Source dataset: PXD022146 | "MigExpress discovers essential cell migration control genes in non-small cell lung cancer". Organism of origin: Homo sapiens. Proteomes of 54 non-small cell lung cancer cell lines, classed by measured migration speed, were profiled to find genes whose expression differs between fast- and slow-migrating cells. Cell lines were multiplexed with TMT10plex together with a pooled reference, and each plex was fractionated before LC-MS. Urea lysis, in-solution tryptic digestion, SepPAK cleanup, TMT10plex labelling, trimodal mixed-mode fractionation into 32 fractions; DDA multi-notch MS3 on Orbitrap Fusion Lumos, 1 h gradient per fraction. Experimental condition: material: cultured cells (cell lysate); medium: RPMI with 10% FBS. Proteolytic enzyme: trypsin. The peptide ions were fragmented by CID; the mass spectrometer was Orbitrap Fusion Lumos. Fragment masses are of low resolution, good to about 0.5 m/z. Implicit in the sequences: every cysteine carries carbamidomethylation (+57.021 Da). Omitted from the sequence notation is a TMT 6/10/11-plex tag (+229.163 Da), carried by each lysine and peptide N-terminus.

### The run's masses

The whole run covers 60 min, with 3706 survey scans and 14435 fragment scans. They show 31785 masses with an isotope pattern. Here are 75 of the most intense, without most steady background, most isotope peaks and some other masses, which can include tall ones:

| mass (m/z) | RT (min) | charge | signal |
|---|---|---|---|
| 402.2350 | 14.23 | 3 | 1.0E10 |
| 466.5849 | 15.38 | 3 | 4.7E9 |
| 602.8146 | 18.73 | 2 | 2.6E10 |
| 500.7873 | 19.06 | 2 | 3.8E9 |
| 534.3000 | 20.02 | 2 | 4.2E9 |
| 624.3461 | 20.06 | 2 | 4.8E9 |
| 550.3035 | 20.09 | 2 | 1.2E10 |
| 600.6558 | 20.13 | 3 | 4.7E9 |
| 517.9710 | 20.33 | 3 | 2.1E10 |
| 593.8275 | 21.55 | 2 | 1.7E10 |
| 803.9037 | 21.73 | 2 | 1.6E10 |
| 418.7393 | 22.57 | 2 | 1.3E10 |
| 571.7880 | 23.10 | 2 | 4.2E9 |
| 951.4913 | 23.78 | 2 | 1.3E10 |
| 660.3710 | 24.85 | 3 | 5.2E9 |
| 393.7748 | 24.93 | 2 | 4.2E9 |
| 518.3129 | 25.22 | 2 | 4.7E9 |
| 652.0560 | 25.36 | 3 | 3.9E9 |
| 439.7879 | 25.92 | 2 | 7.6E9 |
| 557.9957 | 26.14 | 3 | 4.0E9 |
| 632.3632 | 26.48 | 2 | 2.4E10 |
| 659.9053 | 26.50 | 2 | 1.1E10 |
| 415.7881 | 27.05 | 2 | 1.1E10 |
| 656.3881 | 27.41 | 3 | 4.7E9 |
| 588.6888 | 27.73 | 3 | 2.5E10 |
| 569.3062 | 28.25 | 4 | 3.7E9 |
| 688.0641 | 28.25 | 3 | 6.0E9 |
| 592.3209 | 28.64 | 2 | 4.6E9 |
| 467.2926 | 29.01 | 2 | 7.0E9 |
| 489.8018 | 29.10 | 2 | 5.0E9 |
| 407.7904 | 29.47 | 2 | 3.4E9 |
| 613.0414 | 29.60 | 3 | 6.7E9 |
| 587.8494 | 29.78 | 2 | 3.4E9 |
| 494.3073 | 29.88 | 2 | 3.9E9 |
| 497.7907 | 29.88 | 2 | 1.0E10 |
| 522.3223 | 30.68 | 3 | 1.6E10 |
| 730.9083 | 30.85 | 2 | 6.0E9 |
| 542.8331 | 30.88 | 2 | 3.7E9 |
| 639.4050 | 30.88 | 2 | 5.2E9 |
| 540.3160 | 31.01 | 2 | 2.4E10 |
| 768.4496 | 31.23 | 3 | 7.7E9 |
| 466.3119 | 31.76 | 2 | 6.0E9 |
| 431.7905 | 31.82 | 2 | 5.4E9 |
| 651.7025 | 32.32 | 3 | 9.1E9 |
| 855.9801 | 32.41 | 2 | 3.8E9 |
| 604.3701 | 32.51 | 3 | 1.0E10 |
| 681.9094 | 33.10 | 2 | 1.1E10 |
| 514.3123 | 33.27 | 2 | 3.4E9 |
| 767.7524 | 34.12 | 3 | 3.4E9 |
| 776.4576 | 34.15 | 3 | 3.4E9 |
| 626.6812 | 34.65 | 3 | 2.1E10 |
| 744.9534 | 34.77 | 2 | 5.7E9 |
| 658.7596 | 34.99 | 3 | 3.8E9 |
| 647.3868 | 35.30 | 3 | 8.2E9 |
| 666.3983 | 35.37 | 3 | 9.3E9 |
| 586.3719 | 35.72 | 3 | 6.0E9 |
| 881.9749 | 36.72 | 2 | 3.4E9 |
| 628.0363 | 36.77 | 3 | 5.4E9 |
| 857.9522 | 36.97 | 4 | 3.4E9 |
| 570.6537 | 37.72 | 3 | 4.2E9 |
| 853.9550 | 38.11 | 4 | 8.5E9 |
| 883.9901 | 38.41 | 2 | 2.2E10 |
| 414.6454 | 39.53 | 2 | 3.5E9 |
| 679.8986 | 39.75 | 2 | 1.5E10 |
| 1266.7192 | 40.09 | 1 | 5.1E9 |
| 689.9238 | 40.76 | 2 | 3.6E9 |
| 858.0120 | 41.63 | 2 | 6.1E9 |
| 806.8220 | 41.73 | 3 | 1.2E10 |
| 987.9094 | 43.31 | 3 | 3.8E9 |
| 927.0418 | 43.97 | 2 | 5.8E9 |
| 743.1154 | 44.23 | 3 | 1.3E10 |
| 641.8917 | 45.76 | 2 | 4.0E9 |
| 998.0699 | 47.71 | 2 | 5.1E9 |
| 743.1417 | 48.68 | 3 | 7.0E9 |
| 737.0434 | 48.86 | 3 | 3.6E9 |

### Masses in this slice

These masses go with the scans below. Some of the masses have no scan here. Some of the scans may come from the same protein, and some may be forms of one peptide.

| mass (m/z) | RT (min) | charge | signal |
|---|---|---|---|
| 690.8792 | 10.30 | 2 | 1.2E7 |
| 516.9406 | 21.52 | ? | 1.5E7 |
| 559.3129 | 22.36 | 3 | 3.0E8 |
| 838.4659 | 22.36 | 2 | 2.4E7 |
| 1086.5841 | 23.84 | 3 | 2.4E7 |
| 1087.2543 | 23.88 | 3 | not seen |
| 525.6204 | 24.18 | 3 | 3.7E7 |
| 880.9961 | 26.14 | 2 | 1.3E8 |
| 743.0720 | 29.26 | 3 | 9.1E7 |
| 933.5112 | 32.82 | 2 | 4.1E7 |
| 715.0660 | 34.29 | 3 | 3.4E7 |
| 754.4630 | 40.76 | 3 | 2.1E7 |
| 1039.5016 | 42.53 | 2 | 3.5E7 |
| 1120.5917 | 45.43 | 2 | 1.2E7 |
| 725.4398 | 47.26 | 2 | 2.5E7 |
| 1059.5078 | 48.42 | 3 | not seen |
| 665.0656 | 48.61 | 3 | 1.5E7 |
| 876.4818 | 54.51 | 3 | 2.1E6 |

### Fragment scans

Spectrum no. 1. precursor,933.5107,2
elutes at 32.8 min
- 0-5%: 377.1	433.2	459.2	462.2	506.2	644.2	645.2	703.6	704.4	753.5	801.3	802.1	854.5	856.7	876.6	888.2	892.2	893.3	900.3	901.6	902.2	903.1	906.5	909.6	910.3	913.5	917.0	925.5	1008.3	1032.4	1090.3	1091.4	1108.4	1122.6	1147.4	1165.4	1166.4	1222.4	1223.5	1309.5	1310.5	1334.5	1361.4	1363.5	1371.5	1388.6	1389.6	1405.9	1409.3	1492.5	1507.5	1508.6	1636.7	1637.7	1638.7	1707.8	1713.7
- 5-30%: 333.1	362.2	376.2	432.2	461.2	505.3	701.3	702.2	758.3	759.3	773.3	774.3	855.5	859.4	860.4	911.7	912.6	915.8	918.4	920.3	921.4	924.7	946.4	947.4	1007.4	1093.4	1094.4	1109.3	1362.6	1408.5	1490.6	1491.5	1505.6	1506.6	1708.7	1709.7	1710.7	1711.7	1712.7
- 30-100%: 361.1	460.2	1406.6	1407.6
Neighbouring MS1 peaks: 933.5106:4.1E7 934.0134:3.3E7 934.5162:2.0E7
Putative peptide: MVPSEFSTGPVEK (confidence 99%)
Source protein: INO80 complex subunit C (INO80C, Q6PI98)
Assigned peaks: 376.2 y1 | 505.3 y2 | 701.3 y4 | 758.3 y5 | 859.4 y6 | 946.4 y7 | 1093.4 y8 | 1222.4 y9 | 1309.5 y10 | 1406.6 y11 | 1505.6 y12 | 361.1 b1 | 460.2 b2 | 644.2 b4 | 773.3 b5 | 920.3 b6 | 1007.4 b7 | 1108.4 b8 | 1165.4 b9 | 1490.6 b12 | 1388.6 y11-H2O | 1389.6 y11-NH3 | 1090.3 b8-H2O | 1147.4 b9-H2O | 333.1 a1 | 432.2 a2 | 924.7 parent-H2O++ | 362.2 b1 13C | 377.1 y1 13C | 461.2 b2 13C | 506.2 y2 13C | 702.2 y4 13C | 759.3 y5 13C | 774.3 b5 13C | 860.4 y6 13C | 947.4 y7 13C | 1008.3 b7 13C | 1094.4 y8 13C | 1166.4 b9 13C

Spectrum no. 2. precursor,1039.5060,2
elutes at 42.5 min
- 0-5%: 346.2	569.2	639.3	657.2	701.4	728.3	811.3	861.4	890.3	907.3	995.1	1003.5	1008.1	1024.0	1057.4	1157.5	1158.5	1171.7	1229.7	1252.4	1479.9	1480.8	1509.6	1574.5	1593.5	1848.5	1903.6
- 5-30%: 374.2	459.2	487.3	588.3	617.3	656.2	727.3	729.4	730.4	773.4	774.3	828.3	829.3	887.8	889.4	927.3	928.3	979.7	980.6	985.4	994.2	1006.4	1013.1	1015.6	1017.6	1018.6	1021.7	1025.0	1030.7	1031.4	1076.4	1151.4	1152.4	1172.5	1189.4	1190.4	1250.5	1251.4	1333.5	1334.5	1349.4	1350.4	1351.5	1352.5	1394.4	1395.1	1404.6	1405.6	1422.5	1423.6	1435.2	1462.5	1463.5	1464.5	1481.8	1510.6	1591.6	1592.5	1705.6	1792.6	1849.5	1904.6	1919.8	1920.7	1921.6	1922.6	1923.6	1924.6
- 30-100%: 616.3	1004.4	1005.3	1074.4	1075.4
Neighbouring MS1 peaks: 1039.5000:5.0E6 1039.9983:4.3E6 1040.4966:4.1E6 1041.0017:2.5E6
Putative peptide: GSLELCDFVTASSFCR (confidence 99%)
Source protein: U3 small nucleolar ribonucleoprotein protein IMP3 (IMP3, Q9NV31)
Assigned peaks: 569.2 y4 | 656.2 y5 | 727.3 y6 | 828.3 y7 | 927.3 y8 | 1074.4 y9 | 1189.4 y10 | 1349.4 y11 | 1462.5 y12 | 1591.6 y13 | 374.2 b2 | 487.3 b3 | 616.3 b4 | 729.4 b5 | 889.4 b6 | 1004.4 b7 | 1151.4 b8 | 1250.5 b9 | 1422.5 b11 | 1509.6 b12 | 1903.6 b15 | 811.3 y7-NH3 | 1057.4 y9-NH3 | 1574.5 y13-NH3 | 1333.5 b10-H2O | 1404.6 b11-H2O | 346.2 a2 | 459.2 a3 | 588.3 a4 | 701.4 a5 | 861.4 a6 | 1030.7 parent-H2O++ | 617.3 b4 13C | 657.2 y5 13C | 728.3 y6 13C | 730.4 b5 13C | 829.3 y7 13C | 890.3 b6 13C | 928.3 y8 13C | 1005.3 b7 13C | 1075.4 y9 13C | 1152.4 b8 13C | 1190.4 y10 13C | 1251.4 b9 13C | 1350.4 y11 13C | 1423.6 b11 13C | 1904.6 b15 13C

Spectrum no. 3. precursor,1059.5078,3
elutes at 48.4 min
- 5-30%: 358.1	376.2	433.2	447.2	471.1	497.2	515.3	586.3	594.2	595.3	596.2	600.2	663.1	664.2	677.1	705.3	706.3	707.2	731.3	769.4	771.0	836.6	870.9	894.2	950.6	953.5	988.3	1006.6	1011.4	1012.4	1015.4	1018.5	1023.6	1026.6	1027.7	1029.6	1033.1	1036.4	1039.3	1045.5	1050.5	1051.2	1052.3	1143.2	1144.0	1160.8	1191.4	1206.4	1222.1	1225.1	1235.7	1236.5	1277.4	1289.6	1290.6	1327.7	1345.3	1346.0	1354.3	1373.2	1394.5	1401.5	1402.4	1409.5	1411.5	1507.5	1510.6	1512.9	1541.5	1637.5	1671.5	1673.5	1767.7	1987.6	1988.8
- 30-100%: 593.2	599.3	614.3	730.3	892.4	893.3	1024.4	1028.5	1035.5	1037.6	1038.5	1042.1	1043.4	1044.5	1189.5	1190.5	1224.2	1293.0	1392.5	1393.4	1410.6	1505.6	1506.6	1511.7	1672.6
Putative peptide: QIQMPTDYADIMMGYHCWLCGK (confidence 99%)
Source protein: Zinc finger CCCH domain-containing protein 7B (ZC3H7B, Q9UGR2)
Assigned peaks: 376.2 y1 | 433.2 y2 | 593.2 y3 | 706.3 y4 | 892.4 y5 | 1189.5 y7 | 595.3 y7++ | 1409.5 y9 | 705.3 y9++ | 771.0 y10++ | 836.6 y11++ | 893.3 y12++ | 950.6 y13++ | 1224.2 y18++ | 1289.6 y19++ | 1410.6 y21++ | 358.1 b1 | 471.1 b2 | 599.3 b3 | 730.3 b4 | 1043.4 b7 | 1206.4 b8 | 1277.4 b9 | 1392.5 b10 | 1505.6 b11 | 1767.7 b13 | 1143.2 b17++ | 1236.5 b18++ | 1293.0 b19++ | 594.2 y3 13C | 600.2 b3 13C | 707.2 y4 13C | 731.3 b4 13C | 1044.5 b7 13C | 1190.5 y7 13C | 1506.6 b11 13C

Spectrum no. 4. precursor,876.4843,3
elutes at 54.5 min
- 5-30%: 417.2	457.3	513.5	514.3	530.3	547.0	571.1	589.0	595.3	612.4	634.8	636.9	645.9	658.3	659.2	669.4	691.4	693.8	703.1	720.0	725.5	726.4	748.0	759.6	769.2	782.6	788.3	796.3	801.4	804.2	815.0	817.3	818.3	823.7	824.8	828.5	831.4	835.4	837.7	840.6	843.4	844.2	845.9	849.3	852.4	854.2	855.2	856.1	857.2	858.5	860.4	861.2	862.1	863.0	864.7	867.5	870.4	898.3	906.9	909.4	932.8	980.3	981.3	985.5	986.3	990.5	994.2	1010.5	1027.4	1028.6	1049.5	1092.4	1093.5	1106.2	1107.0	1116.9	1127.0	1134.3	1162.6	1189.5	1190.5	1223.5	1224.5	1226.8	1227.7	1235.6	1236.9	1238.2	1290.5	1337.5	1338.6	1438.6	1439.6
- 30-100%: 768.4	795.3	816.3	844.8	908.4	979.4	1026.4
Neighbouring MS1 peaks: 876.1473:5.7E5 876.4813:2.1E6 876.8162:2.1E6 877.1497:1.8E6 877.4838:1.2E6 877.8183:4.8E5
Putative peptide: IEACLPLYTNMIALHQLLER (confidence 99%)
Source protein: Zinc finger C3H1 domain-containing protein (ZFC3H1, O60293)
Assigned peaks: 417.2 y3 | 530.3 y4 | 658.3 y5 | 795.3 y6 | 908.4 y7 | 979.4 y8 | 1092.4 y9 | 1223.5 y10 | 612.4 y10++ | 1337.5 y11 | 669.4 y11++ | 1438.6 y12 | 720.0 y12++ | 801.4 y13++ | 906.9 y15++ | 703.1 b4 | 816.3 b5 | 1026.4 b7 | 1189.5 b8 | 1290.5 b9 | 768.4 b11++ | 860.4 b13++ | 985.5 b15++ | 1049.5 b16++ | 1106.2 b17++ | 1162.6 b18++ | 693.8 b10-H2O++ | 788.3 a5 | 659.2 y5 13C | 796.3 y6 13C | 817.3 b5 13C | 909.4 y7 13C | 980.3 y8 13C | 1027.4 b7 13C | 1093.5 y9 13C | 1190.5 b8 13C | 1338.6 y11 13C

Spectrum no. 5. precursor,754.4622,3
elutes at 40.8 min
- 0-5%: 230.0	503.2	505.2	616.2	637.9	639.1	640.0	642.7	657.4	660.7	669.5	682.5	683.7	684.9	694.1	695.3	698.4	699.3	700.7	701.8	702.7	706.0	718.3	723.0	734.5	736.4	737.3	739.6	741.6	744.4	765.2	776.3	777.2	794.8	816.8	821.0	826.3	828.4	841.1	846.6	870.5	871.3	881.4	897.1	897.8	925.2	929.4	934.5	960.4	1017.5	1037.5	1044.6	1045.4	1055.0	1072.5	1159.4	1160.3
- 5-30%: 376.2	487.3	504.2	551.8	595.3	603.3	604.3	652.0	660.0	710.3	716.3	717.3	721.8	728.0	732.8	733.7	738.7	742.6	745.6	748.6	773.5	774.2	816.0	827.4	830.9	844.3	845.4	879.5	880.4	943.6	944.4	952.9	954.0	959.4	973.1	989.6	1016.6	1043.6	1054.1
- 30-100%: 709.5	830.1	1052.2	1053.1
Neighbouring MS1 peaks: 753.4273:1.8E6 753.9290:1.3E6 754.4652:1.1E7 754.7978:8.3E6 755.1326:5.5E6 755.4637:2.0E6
Putative peptide: SSVLKESLDQLVQK (confidence 99%)
Source protein: Zinc finger ZZ-type and EF-hand domain-containing protein 1 (ZZEF1, O43149)
Assigned peaks: 376.2 y1 | 504.2 y2 | 603.3 y3 | 716.3 y4 | 844.3 y5 | 959.4 y6 | 1072.5 y7 | 929.4 y12++ | 973.1 y13++ | 503.2 b3 | 616.2 b4 | 487.3 b5++ | 551.8 b6++ | 595.3 b7++ | 652.0 b8++ | 709.5 b9++ | 773.5 b10++ | 830.1 b11++ | 879.5 b12++ | 943.6 b13++ | 698.4 y4-H2O | 827.4 y5-NH3 | 748.6 parent-H2O+++ | 505.2 y2 13C | 604.3 y3 13C | 717.3 y4 13C | 828.4 y5-NH3 13C | 845.4 y5 13C | 960.4 y6 13C

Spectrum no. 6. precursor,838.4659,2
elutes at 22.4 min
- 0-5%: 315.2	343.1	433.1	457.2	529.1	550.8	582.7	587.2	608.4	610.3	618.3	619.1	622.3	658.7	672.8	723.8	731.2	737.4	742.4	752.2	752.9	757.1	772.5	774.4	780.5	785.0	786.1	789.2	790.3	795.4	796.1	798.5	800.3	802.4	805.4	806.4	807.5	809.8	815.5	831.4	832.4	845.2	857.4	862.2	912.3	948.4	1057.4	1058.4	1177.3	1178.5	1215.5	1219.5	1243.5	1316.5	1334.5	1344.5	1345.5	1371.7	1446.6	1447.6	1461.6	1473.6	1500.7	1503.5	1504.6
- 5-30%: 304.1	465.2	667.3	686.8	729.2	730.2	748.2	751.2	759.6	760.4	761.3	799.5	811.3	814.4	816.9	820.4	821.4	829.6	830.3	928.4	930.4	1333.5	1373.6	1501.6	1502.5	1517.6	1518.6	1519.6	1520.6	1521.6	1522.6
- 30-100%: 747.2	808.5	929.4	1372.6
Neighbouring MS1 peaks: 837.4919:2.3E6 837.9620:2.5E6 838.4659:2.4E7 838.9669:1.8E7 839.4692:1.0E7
Putative peptide: LNKDQWEER (confidence 99%)
Source protein: Moesin (MSN, P26038)
Assigned peaks: 304.1 y2 | 619.1 y4 | 747.2 y5 | 862.2 y6 | 1219.5 y7 | 1333.5 y8 | 667.3 y8++ | 343.1 b1 | 814.4 b3 | 929.4 b4 | 465.2 b4++ | 1057.4 b5 | 1243.5 b6 | 1372.6 b7 | 1501.6 b8 | 751.2 b8++ | 729.2 y5-H2O | 1344.5 a7 | 829.6 parent-H2O++ | 748.2 y5 13C | 815.5 b3 13C | 930.4 b4 13C | 1058.4 b5 13C | 1334.5 y8 13C | 1373.6 b7 13C | 1502.5 b8 13C

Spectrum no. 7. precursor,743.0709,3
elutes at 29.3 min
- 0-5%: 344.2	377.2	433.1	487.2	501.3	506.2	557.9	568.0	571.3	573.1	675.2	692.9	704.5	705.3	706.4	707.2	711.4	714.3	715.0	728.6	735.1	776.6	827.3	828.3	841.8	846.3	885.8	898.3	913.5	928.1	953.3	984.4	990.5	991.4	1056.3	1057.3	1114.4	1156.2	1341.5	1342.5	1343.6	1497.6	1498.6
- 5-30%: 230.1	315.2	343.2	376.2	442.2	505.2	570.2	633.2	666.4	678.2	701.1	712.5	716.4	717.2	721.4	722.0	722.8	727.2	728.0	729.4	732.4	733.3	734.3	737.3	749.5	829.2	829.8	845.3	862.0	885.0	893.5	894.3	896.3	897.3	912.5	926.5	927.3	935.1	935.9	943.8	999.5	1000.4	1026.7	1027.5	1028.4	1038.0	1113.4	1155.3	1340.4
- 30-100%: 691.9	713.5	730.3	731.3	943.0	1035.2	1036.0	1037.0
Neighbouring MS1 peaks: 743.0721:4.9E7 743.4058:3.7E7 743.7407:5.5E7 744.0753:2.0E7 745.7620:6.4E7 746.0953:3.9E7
Putative peptide: IVQYYGCLRDPQEK (confidence 99%)
Source protein: Mitogen-activated protein kinase kinase kinase 2 (MAP3K2, Q9Y2U5)
Assigned peaks: 376.2 y1 | 505.2 y2 | 633.2 y3 | 730.3 y4 | 845.3 y5 | 557.9 y7++ | 666.4 y9++ | 829.8 y11++ | 893.5 y12++ | 943.0 y13++ | 343.2 b1 | 442.2 b2 | 570.2 b3 | 733.3 b4 | 896.3 b5 | 953.3 b6 | 1113.4 b7 | 691.9 b9++ | 749.5 b10++ | 862.0 b12++ | 926.5 b13++ | 487.2 y2-H2O | 827.3 y5-H2O | 716.4 b4-NH3 | 315.2 a1 | 705.3 a4 | 737.3 parent-H2O+++ | 377.2 y1 13C | 506.2 y2 13C | 571.3 b3 13C | 731.3 y4 13C | 734.3 b4 13C | 846.3 y5 13C

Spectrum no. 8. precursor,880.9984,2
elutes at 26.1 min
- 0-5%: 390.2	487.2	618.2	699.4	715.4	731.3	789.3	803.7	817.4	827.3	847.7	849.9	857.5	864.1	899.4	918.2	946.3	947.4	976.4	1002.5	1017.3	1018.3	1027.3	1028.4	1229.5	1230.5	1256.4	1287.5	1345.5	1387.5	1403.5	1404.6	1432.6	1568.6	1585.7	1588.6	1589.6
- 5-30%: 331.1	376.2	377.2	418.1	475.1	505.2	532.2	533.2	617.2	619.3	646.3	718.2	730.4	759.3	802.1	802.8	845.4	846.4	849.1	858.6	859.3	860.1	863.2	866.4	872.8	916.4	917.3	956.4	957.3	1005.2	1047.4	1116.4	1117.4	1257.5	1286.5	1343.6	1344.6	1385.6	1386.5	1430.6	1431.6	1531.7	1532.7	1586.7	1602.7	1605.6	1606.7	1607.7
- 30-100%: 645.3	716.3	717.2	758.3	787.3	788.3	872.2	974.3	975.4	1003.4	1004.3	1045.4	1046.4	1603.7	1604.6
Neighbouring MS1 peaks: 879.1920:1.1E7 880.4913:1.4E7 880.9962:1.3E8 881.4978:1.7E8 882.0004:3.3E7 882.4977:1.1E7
Putative peptide: TSGGLLSEAPNEK (confidence 99%)
Source protein: Ribosome biogenesis protein NOP53 (NOP53, Q9NZM5)
Assigned peaks: 376.2 y1 | 505.2 y2 | 619.3 y3 | 716.3 y4 | 787.3 y5 | 916.4 y6 | 1003.4 y7 | 1116.4 y8 | 1229.5 y9 | 1286.5 y10 | 1343.6 y11 | 1430.6 y12 | 331.1 b1 | 418.1 b2 | 475.1 b3 | 532.2 b4 | 645.3 b5 | 758.3 b6 | 845.4 b7 | 974.3 b8 | 1045.4 b9 | 1256.4 b11 | 1385.6 b12 | 487.2 y2-H2O | 899.4 y6-NH3 | 827.3 b7-H2O | 956.4 b8-H2O | 390.2 a2 | 617.2 a5 | 730.4 a6 | 817.4 a7 | 872.2 parent-H2O++ | 872.8 parent-NH3++ | 377.2 y1 13C | 533.2 b4 13C | 646.3 b5 13C | 717.2 y4 13C | 759.3 b6 13C | 788.3 y5 13C | 846.4 b7 13C | 1046.4 b9 13C | 1230.5 y9 13C | 1287.5 y10 13C

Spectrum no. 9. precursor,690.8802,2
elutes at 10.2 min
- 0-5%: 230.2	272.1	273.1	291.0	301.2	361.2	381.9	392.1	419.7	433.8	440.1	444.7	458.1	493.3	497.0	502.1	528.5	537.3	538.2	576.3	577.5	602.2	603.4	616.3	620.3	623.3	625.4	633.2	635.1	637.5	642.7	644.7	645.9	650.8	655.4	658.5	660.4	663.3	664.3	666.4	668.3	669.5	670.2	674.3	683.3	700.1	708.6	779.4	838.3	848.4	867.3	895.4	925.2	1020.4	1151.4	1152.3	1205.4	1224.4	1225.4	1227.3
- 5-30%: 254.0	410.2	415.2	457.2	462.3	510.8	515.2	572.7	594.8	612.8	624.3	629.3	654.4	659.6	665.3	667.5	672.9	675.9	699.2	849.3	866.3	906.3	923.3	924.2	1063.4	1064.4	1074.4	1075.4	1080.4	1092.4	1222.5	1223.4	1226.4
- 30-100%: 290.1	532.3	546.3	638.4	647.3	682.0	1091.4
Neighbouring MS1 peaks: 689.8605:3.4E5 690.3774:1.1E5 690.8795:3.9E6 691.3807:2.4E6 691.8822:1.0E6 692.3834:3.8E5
Putative peptide: ARPQPSGPAPSS (confidence 99%)
Source protein: Non-structural maintenance of chromosomes element 3 homolog (NSMCE3, Q96MG7)
Assigned peaks: 290.1 y3 | 361.2 y4 | 515.2 y6 | 699.2 y8 | 1080.4 y11 | 301.2 b1 | 457.2 b2 | 866.3 b6 | 923.3 b7 | 462.3 b7++ | 1020.4 b8 | 510.8 b8++ | 1091.4 b9 | 546.3 b9++ | 594.8 b10++ | 638.4 b11++ | 664.3 b4-H2O | 665.3 b4-NH3 | 848.4 b6-H2O | 849.3 b6-NH3 | 1074.4 b9-NH3 | 1063.4 y11-NH3 or a9 | 682.0 parent-H2O++ | 666.4 b4-NH3 13C | 700.1 y8 13C | 867.3 b6 13C | 1075.4 b9-NH3 13C | 1092.4 b9 13C

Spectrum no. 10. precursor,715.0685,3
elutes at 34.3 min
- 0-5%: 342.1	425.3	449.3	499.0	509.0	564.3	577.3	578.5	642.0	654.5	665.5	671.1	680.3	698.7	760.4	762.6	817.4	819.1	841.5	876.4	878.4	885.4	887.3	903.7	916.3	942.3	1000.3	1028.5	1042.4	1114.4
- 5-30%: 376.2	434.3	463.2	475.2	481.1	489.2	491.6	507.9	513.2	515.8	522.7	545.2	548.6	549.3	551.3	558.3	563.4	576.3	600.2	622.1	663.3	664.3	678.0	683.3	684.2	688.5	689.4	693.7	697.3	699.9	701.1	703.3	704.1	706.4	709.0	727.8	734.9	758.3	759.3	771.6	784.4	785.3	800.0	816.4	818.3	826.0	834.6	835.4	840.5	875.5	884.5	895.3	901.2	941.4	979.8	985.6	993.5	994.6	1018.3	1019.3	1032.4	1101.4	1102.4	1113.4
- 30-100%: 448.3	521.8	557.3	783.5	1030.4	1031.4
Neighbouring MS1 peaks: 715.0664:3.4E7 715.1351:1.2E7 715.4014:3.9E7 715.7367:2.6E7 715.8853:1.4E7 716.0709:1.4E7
Putative peptide: SLDVNHFAPDELTVK (confidence 99%)
Source protein: Heat shock protein beta-1 (HSPB1, P04792)
Assigned peaks: 376.2 y1 | 475.2 y2 | 576.3 y3 | 689.4 y4 | 818.3 y5 | 1030.4 y7 | 515.8 y7++ | 1101.4 y8 | 693.7 y10++ | 800.0 y12++ | 545.2 b3 | 758.3 b5 | 895.3 b6 | 448.3 b6++ | 1042.4 b7 | 521.8 b7++ | 1113.4 b8 | 557.3 b8++ | 663.3 b10++ | 727.8 b11++ | 884.5 b14++ | 826.0 b13-H2O++ | 875.5 b14-H2O++ | 709.0 parent-H2O+++ | 577.3 y3 13C | 759.3 b5 13C | 819.1 y5 13C | 1031.4 y7 13C | 1102.4 y8 13C | 1114.4 b8 13C

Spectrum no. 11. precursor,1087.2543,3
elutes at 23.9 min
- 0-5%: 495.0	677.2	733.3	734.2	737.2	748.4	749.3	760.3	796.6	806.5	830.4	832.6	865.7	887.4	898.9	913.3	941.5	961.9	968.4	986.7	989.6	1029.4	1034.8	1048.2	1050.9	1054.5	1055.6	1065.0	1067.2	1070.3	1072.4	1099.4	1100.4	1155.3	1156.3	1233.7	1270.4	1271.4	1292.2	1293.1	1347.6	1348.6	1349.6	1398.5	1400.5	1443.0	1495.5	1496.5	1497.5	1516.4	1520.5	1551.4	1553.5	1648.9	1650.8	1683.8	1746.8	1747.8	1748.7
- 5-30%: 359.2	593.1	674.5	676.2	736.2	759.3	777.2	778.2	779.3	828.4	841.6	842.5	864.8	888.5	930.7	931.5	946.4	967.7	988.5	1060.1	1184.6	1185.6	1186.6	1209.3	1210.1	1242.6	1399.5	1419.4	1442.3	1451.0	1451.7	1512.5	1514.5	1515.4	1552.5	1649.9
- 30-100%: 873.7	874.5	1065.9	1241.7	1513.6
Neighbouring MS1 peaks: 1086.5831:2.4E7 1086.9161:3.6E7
Putative peptide: EPGYTPPGAGN[Deamidated]QNPPGM[Oxidation]YPVTGPKK picked at isotope +1 (confidence 40%); else EPGYTPPGAGNQN[Deamidated]PPGM[Oxidation]YPVTGPKK picked at isotope +1 (confidence 35%); else EPGYTPPGAGNQ[Deamidated]NPPGM[Oxidation]YPVTGPKK picked at isotope +1 (confidence 15%)
Source protein: Lipoma-preferred partner (LPP, Q93052)
Assigned peaks, assuming the first: 733.3 y2 | 830.4 y3 | 887.4 y4 | 988.5 y5 | 1184.6 y7 | 593.1 y7++ | 1347.6 y8 | 1648.9 y11 | 873.7 y12++ | 1241.7 y20++ | 1292.2 y21++ | 1451.0 y24++ | 967.7 y24+++ | 676.2 b4 | 777.2 b5 | 874.5 b6 | 1099.4 b9 | 1271.4 b11 | 1399.5 b12 | 1513.6 b13 | 1442.3 b24++ | 759.3 b5-H2O | 864.8 y12-H2O++ or y12-NH3++ | 677.2 b4 13C | 989.6 y5 13C | 1348.6 y8 13C | 1400.5 b12 13C | 1514.5 b13 13C

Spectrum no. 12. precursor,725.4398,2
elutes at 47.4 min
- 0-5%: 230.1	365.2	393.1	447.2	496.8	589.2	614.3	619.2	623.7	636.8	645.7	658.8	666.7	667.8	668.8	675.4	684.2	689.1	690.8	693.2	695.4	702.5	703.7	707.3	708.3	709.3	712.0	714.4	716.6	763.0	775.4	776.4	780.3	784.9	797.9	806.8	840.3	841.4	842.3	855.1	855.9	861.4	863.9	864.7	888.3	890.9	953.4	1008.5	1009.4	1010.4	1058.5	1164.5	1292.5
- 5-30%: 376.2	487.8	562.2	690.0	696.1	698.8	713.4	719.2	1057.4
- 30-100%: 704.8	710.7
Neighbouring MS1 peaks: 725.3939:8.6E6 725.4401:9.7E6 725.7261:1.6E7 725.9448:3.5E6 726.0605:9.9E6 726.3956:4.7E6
Putative peptide: YPVWLWK (confidence 90%)
Source protein: Large ribosomal subunit protein bL28m (MRPL28, Q13084)
Assigned peaks: 376.2 y1 | 562.2 y2 | 675.4 y3 | 1057.4 y6 | 393.1 b1 | 1058.5 y6 13C

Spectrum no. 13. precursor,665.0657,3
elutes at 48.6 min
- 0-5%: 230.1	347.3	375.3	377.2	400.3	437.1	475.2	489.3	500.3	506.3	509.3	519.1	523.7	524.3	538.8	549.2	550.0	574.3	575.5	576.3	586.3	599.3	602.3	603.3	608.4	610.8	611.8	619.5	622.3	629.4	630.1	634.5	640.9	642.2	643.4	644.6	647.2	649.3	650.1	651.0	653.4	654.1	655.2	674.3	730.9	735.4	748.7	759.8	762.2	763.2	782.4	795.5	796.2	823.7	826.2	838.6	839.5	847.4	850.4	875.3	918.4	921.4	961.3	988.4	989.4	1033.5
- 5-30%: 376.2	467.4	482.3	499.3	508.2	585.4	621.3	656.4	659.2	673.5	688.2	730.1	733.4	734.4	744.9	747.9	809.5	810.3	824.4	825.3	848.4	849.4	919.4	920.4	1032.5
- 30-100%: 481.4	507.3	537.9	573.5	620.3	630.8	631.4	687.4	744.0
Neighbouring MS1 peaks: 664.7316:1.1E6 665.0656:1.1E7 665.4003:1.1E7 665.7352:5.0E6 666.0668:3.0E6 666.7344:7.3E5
Putative peptide: GLVPPMHLADILMK (confidence 99%)
Source protein: Protein RRP5 homolog (PDCD11, Q14690)
Assigned peaks: 376.2 y1 | 507.3 y2 | 620.3 y3 | 733.4 y4 | 848.4 y5 | 919.4 y6 | 1032.5 y7 | 585.4 y8++ | 747.9 y11++ | 499.3 b3 | 824.4 b6 | 481.4 b7++ | 537.9 b8++ | 573.5 b9++ | 630.8 b10++ | 687.4 b11++ | 744.0 b12++ | 809.5 b13++ | 377.2 y1 13C | 500.3 b3 13C | 508.2 y2 13C | 621.3 y3 13C | 734.4 y4 13C | 825.3 b6 13C | 849.4 y5 13C | 920.4 y6 13C | 1033.5 y7 13C

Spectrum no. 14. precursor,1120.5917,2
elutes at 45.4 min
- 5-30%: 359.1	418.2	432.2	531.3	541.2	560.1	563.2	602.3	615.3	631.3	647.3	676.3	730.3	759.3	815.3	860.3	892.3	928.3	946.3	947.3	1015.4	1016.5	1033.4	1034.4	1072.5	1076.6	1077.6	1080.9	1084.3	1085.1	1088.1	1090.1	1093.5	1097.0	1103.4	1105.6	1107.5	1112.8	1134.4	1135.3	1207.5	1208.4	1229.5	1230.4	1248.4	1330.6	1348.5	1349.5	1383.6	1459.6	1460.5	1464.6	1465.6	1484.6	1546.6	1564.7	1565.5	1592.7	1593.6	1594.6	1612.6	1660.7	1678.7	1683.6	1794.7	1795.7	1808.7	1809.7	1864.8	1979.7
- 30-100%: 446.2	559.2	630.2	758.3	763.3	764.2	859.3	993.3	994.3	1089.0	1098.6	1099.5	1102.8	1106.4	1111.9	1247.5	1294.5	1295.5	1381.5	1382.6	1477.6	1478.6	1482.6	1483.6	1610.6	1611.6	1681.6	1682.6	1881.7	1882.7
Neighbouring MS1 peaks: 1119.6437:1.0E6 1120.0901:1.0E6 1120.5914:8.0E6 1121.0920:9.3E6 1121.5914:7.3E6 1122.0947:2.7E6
Putative peptide: ESLAQTSSTITESLMGISR (confidence 99%)
Source protein: Vesicle transport protein SEC20 (BNIP1, Q12981)
Assigned peaks: 432.2 y4 | 563.2 y5 | 676.3 y6 | 763.3 y7 | 892.3 y8 | 993.3 y9 | 1106.4 y10 | 1207.5 y11 | 1294.5 y12 | 1381.5 y13 | 1482.6 y14 | 1610.6 y15 | 1681.6 y16 | 1794.7 y17 | 1881.7 y18 | 359.1 b1 | 446.2 b2 | 559.2 b3 | 630.2 b4 | 758.3 b5 | 859.3 b6 | 946.3 b7 | 1033.4 b8 | 1134.4 b9 | 1247.5 b10 | 1348.5 b11 | 1477.6 b12 | 1564.7 b13 | 1808.7 b15 | 1464.6 y14-H2O | 1592.7 y15-H2O | 1593.6 y15-NH3 | 1864.8 y18-NH3 | 541.2 b3-H2O | 928.3 b7-H2O | 1015.4 b8-H2O | 1229.5 b10-H2O | 1330.6 b11-H2O | 1459.6 b12-H2O | 1460.5 b12-NH3 | 1546.6 b13-H2O | 1660.7 b14-NH3 | 418.2 a2 | 531.3 a3 | 602.3 a4 | 730.3 a5 | 1111.9 parent-H2O++ | 560.1 b3 13C | 631.3 b4 13C | 759.3 b5 13C | 764.2 y7 13C | 860.3 b6 13C | 947.3 b7 13C | 994.3 y9 13C | 1034.4 b8 13C | 1107.5 y10 13C | 1135.3 b9 13C | 1208.4 y11 13C | 1230.4 b10-H2O 13C | 1248.4 b10 13C | 1295.5 y12 13C | 1349.5 b11 13C | 1382.6 y13 13C | 1465.6 y14-H2O 13C | 1478.6 b12 13C | 1483.6 y14 13C | 1594.6 y15-NH3 13C | 1682.6 y16 13C | 1795.7 y17 13C | 1809.7 b15 13C | 1882.7 y18 13C

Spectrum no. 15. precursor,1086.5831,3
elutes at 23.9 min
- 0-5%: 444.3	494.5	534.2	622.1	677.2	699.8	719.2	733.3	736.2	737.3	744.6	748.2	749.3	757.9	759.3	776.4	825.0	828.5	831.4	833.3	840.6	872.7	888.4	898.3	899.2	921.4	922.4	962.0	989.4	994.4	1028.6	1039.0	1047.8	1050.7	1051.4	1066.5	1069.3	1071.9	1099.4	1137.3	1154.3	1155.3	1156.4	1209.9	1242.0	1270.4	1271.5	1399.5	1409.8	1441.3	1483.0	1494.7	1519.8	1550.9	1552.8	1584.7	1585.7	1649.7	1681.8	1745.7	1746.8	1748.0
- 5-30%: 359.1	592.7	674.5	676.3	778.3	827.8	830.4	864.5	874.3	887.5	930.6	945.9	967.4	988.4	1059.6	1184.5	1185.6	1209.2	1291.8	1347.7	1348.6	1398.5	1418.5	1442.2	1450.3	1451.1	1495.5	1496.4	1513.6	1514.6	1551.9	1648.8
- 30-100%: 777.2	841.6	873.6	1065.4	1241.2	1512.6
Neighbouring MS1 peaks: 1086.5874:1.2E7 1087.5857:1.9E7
Putative peptide: EPGYTPPGAGNQNPPGM[Oxidation]YPVTGPKK (confidence 99%)
Source protein: Lipoma-preferred partner (LPP, Q93052)
Assigned peaks: 733.3 y2 | 830.4 y3 | 887.5 y4 | 988.4 y5 | 1184.5 y7 | 592.7 y7++ | 1347.7 y8 | 776.4 y10++ | 1648.8 y11 | 873.6 y12++ | 930.6 y13++ | 1051.4 y15++ | 1241.2 y20++ | 1450.3 y24++ | 967.4 y24+++ | 676.3 b4 | 777.2 b5 | 1099.4 b9 | 1156.4 b10 | 1270.4 b11 | 1398.5 b12 | 699.8 b12++ | 1512.6 b13 | 864.5 y12-H2O++ | 759.3 b5-H2O | 677.2 b4 13C | 778.3 b5 13C | 831.4 y3 13C | 888.4 y4 13C | 989.4 y5 13C | 1185.6 y7 13C | 1348.6 y8 13C | 1399.5 b12 13C | 1513.6 b13 13C | 1649.7 y11 13C

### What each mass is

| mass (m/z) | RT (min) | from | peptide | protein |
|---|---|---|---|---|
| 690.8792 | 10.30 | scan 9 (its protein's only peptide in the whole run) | ARPQPSGPAPSS | NSMCE3 (rests on one peptide) |
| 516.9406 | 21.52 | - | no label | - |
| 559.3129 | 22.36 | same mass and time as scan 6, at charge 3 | LNKDQWEER | MSN |
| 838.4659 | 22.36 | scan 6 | LNKDQWEER | MSN |
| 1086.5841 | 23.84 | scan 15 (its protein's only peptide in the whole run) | EPGYTPPGAGNQNPPGM[Oxidation]YPVTGPKK | LPP (rests on one peptide) |
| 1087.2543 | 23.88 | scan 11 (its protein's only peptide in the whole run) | EPGYTPPGAGN[Deamidated]QNPPGM[Oxidation]YPVTGPKK picked at isotope +1 (uncertain) | LPP (rests on one peptide) |
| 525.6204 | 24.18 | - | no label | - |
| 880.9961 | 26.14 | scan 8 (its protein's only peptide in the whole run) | TSGGLLSEAPNEK | NOP53 (rests on one peptide) |
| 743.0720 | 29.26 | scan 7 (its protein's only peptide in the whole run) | IVQYYGCLRDPQEK | MAP3K2 (rests on one peptide) |
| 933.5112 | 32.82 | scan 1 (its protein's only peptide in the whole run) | MVPSEFSTGPVEK | INO80C (rests on one peptide) |
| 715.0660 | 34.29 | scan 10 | SLDVNHFAPDELTVK | HSPB1 |
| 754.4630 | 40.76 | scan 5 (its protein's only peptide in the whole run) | SSVLKESLDQLVQK | ZZEF1 (rests on one peptide) |
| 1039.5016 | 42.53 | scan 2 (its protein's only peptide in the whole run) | GSLELCDFVTASSFCR | IMP3 (rests on one peptide) |
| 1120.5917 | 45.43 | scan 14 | ESLAQTSSTITESLMGISR | BNIP1 |
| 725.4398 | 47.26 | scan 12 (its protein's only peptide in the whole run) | YPVWLWK | MRPL28 (rests on one peptide) |
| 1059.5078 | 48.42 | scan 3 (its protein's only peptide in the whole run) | QIQMPTDYADIMMGYHCWLCGK | ZC3H7B (rests on one peptide) |
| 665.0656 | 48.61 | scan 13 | GLVPPMHLADILMK | PDCD11 |
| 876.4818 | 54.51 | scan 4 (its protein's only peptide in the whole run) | IEACLPLYTNMIALHQLLER | ZFC3H1 (rests on one peptide) |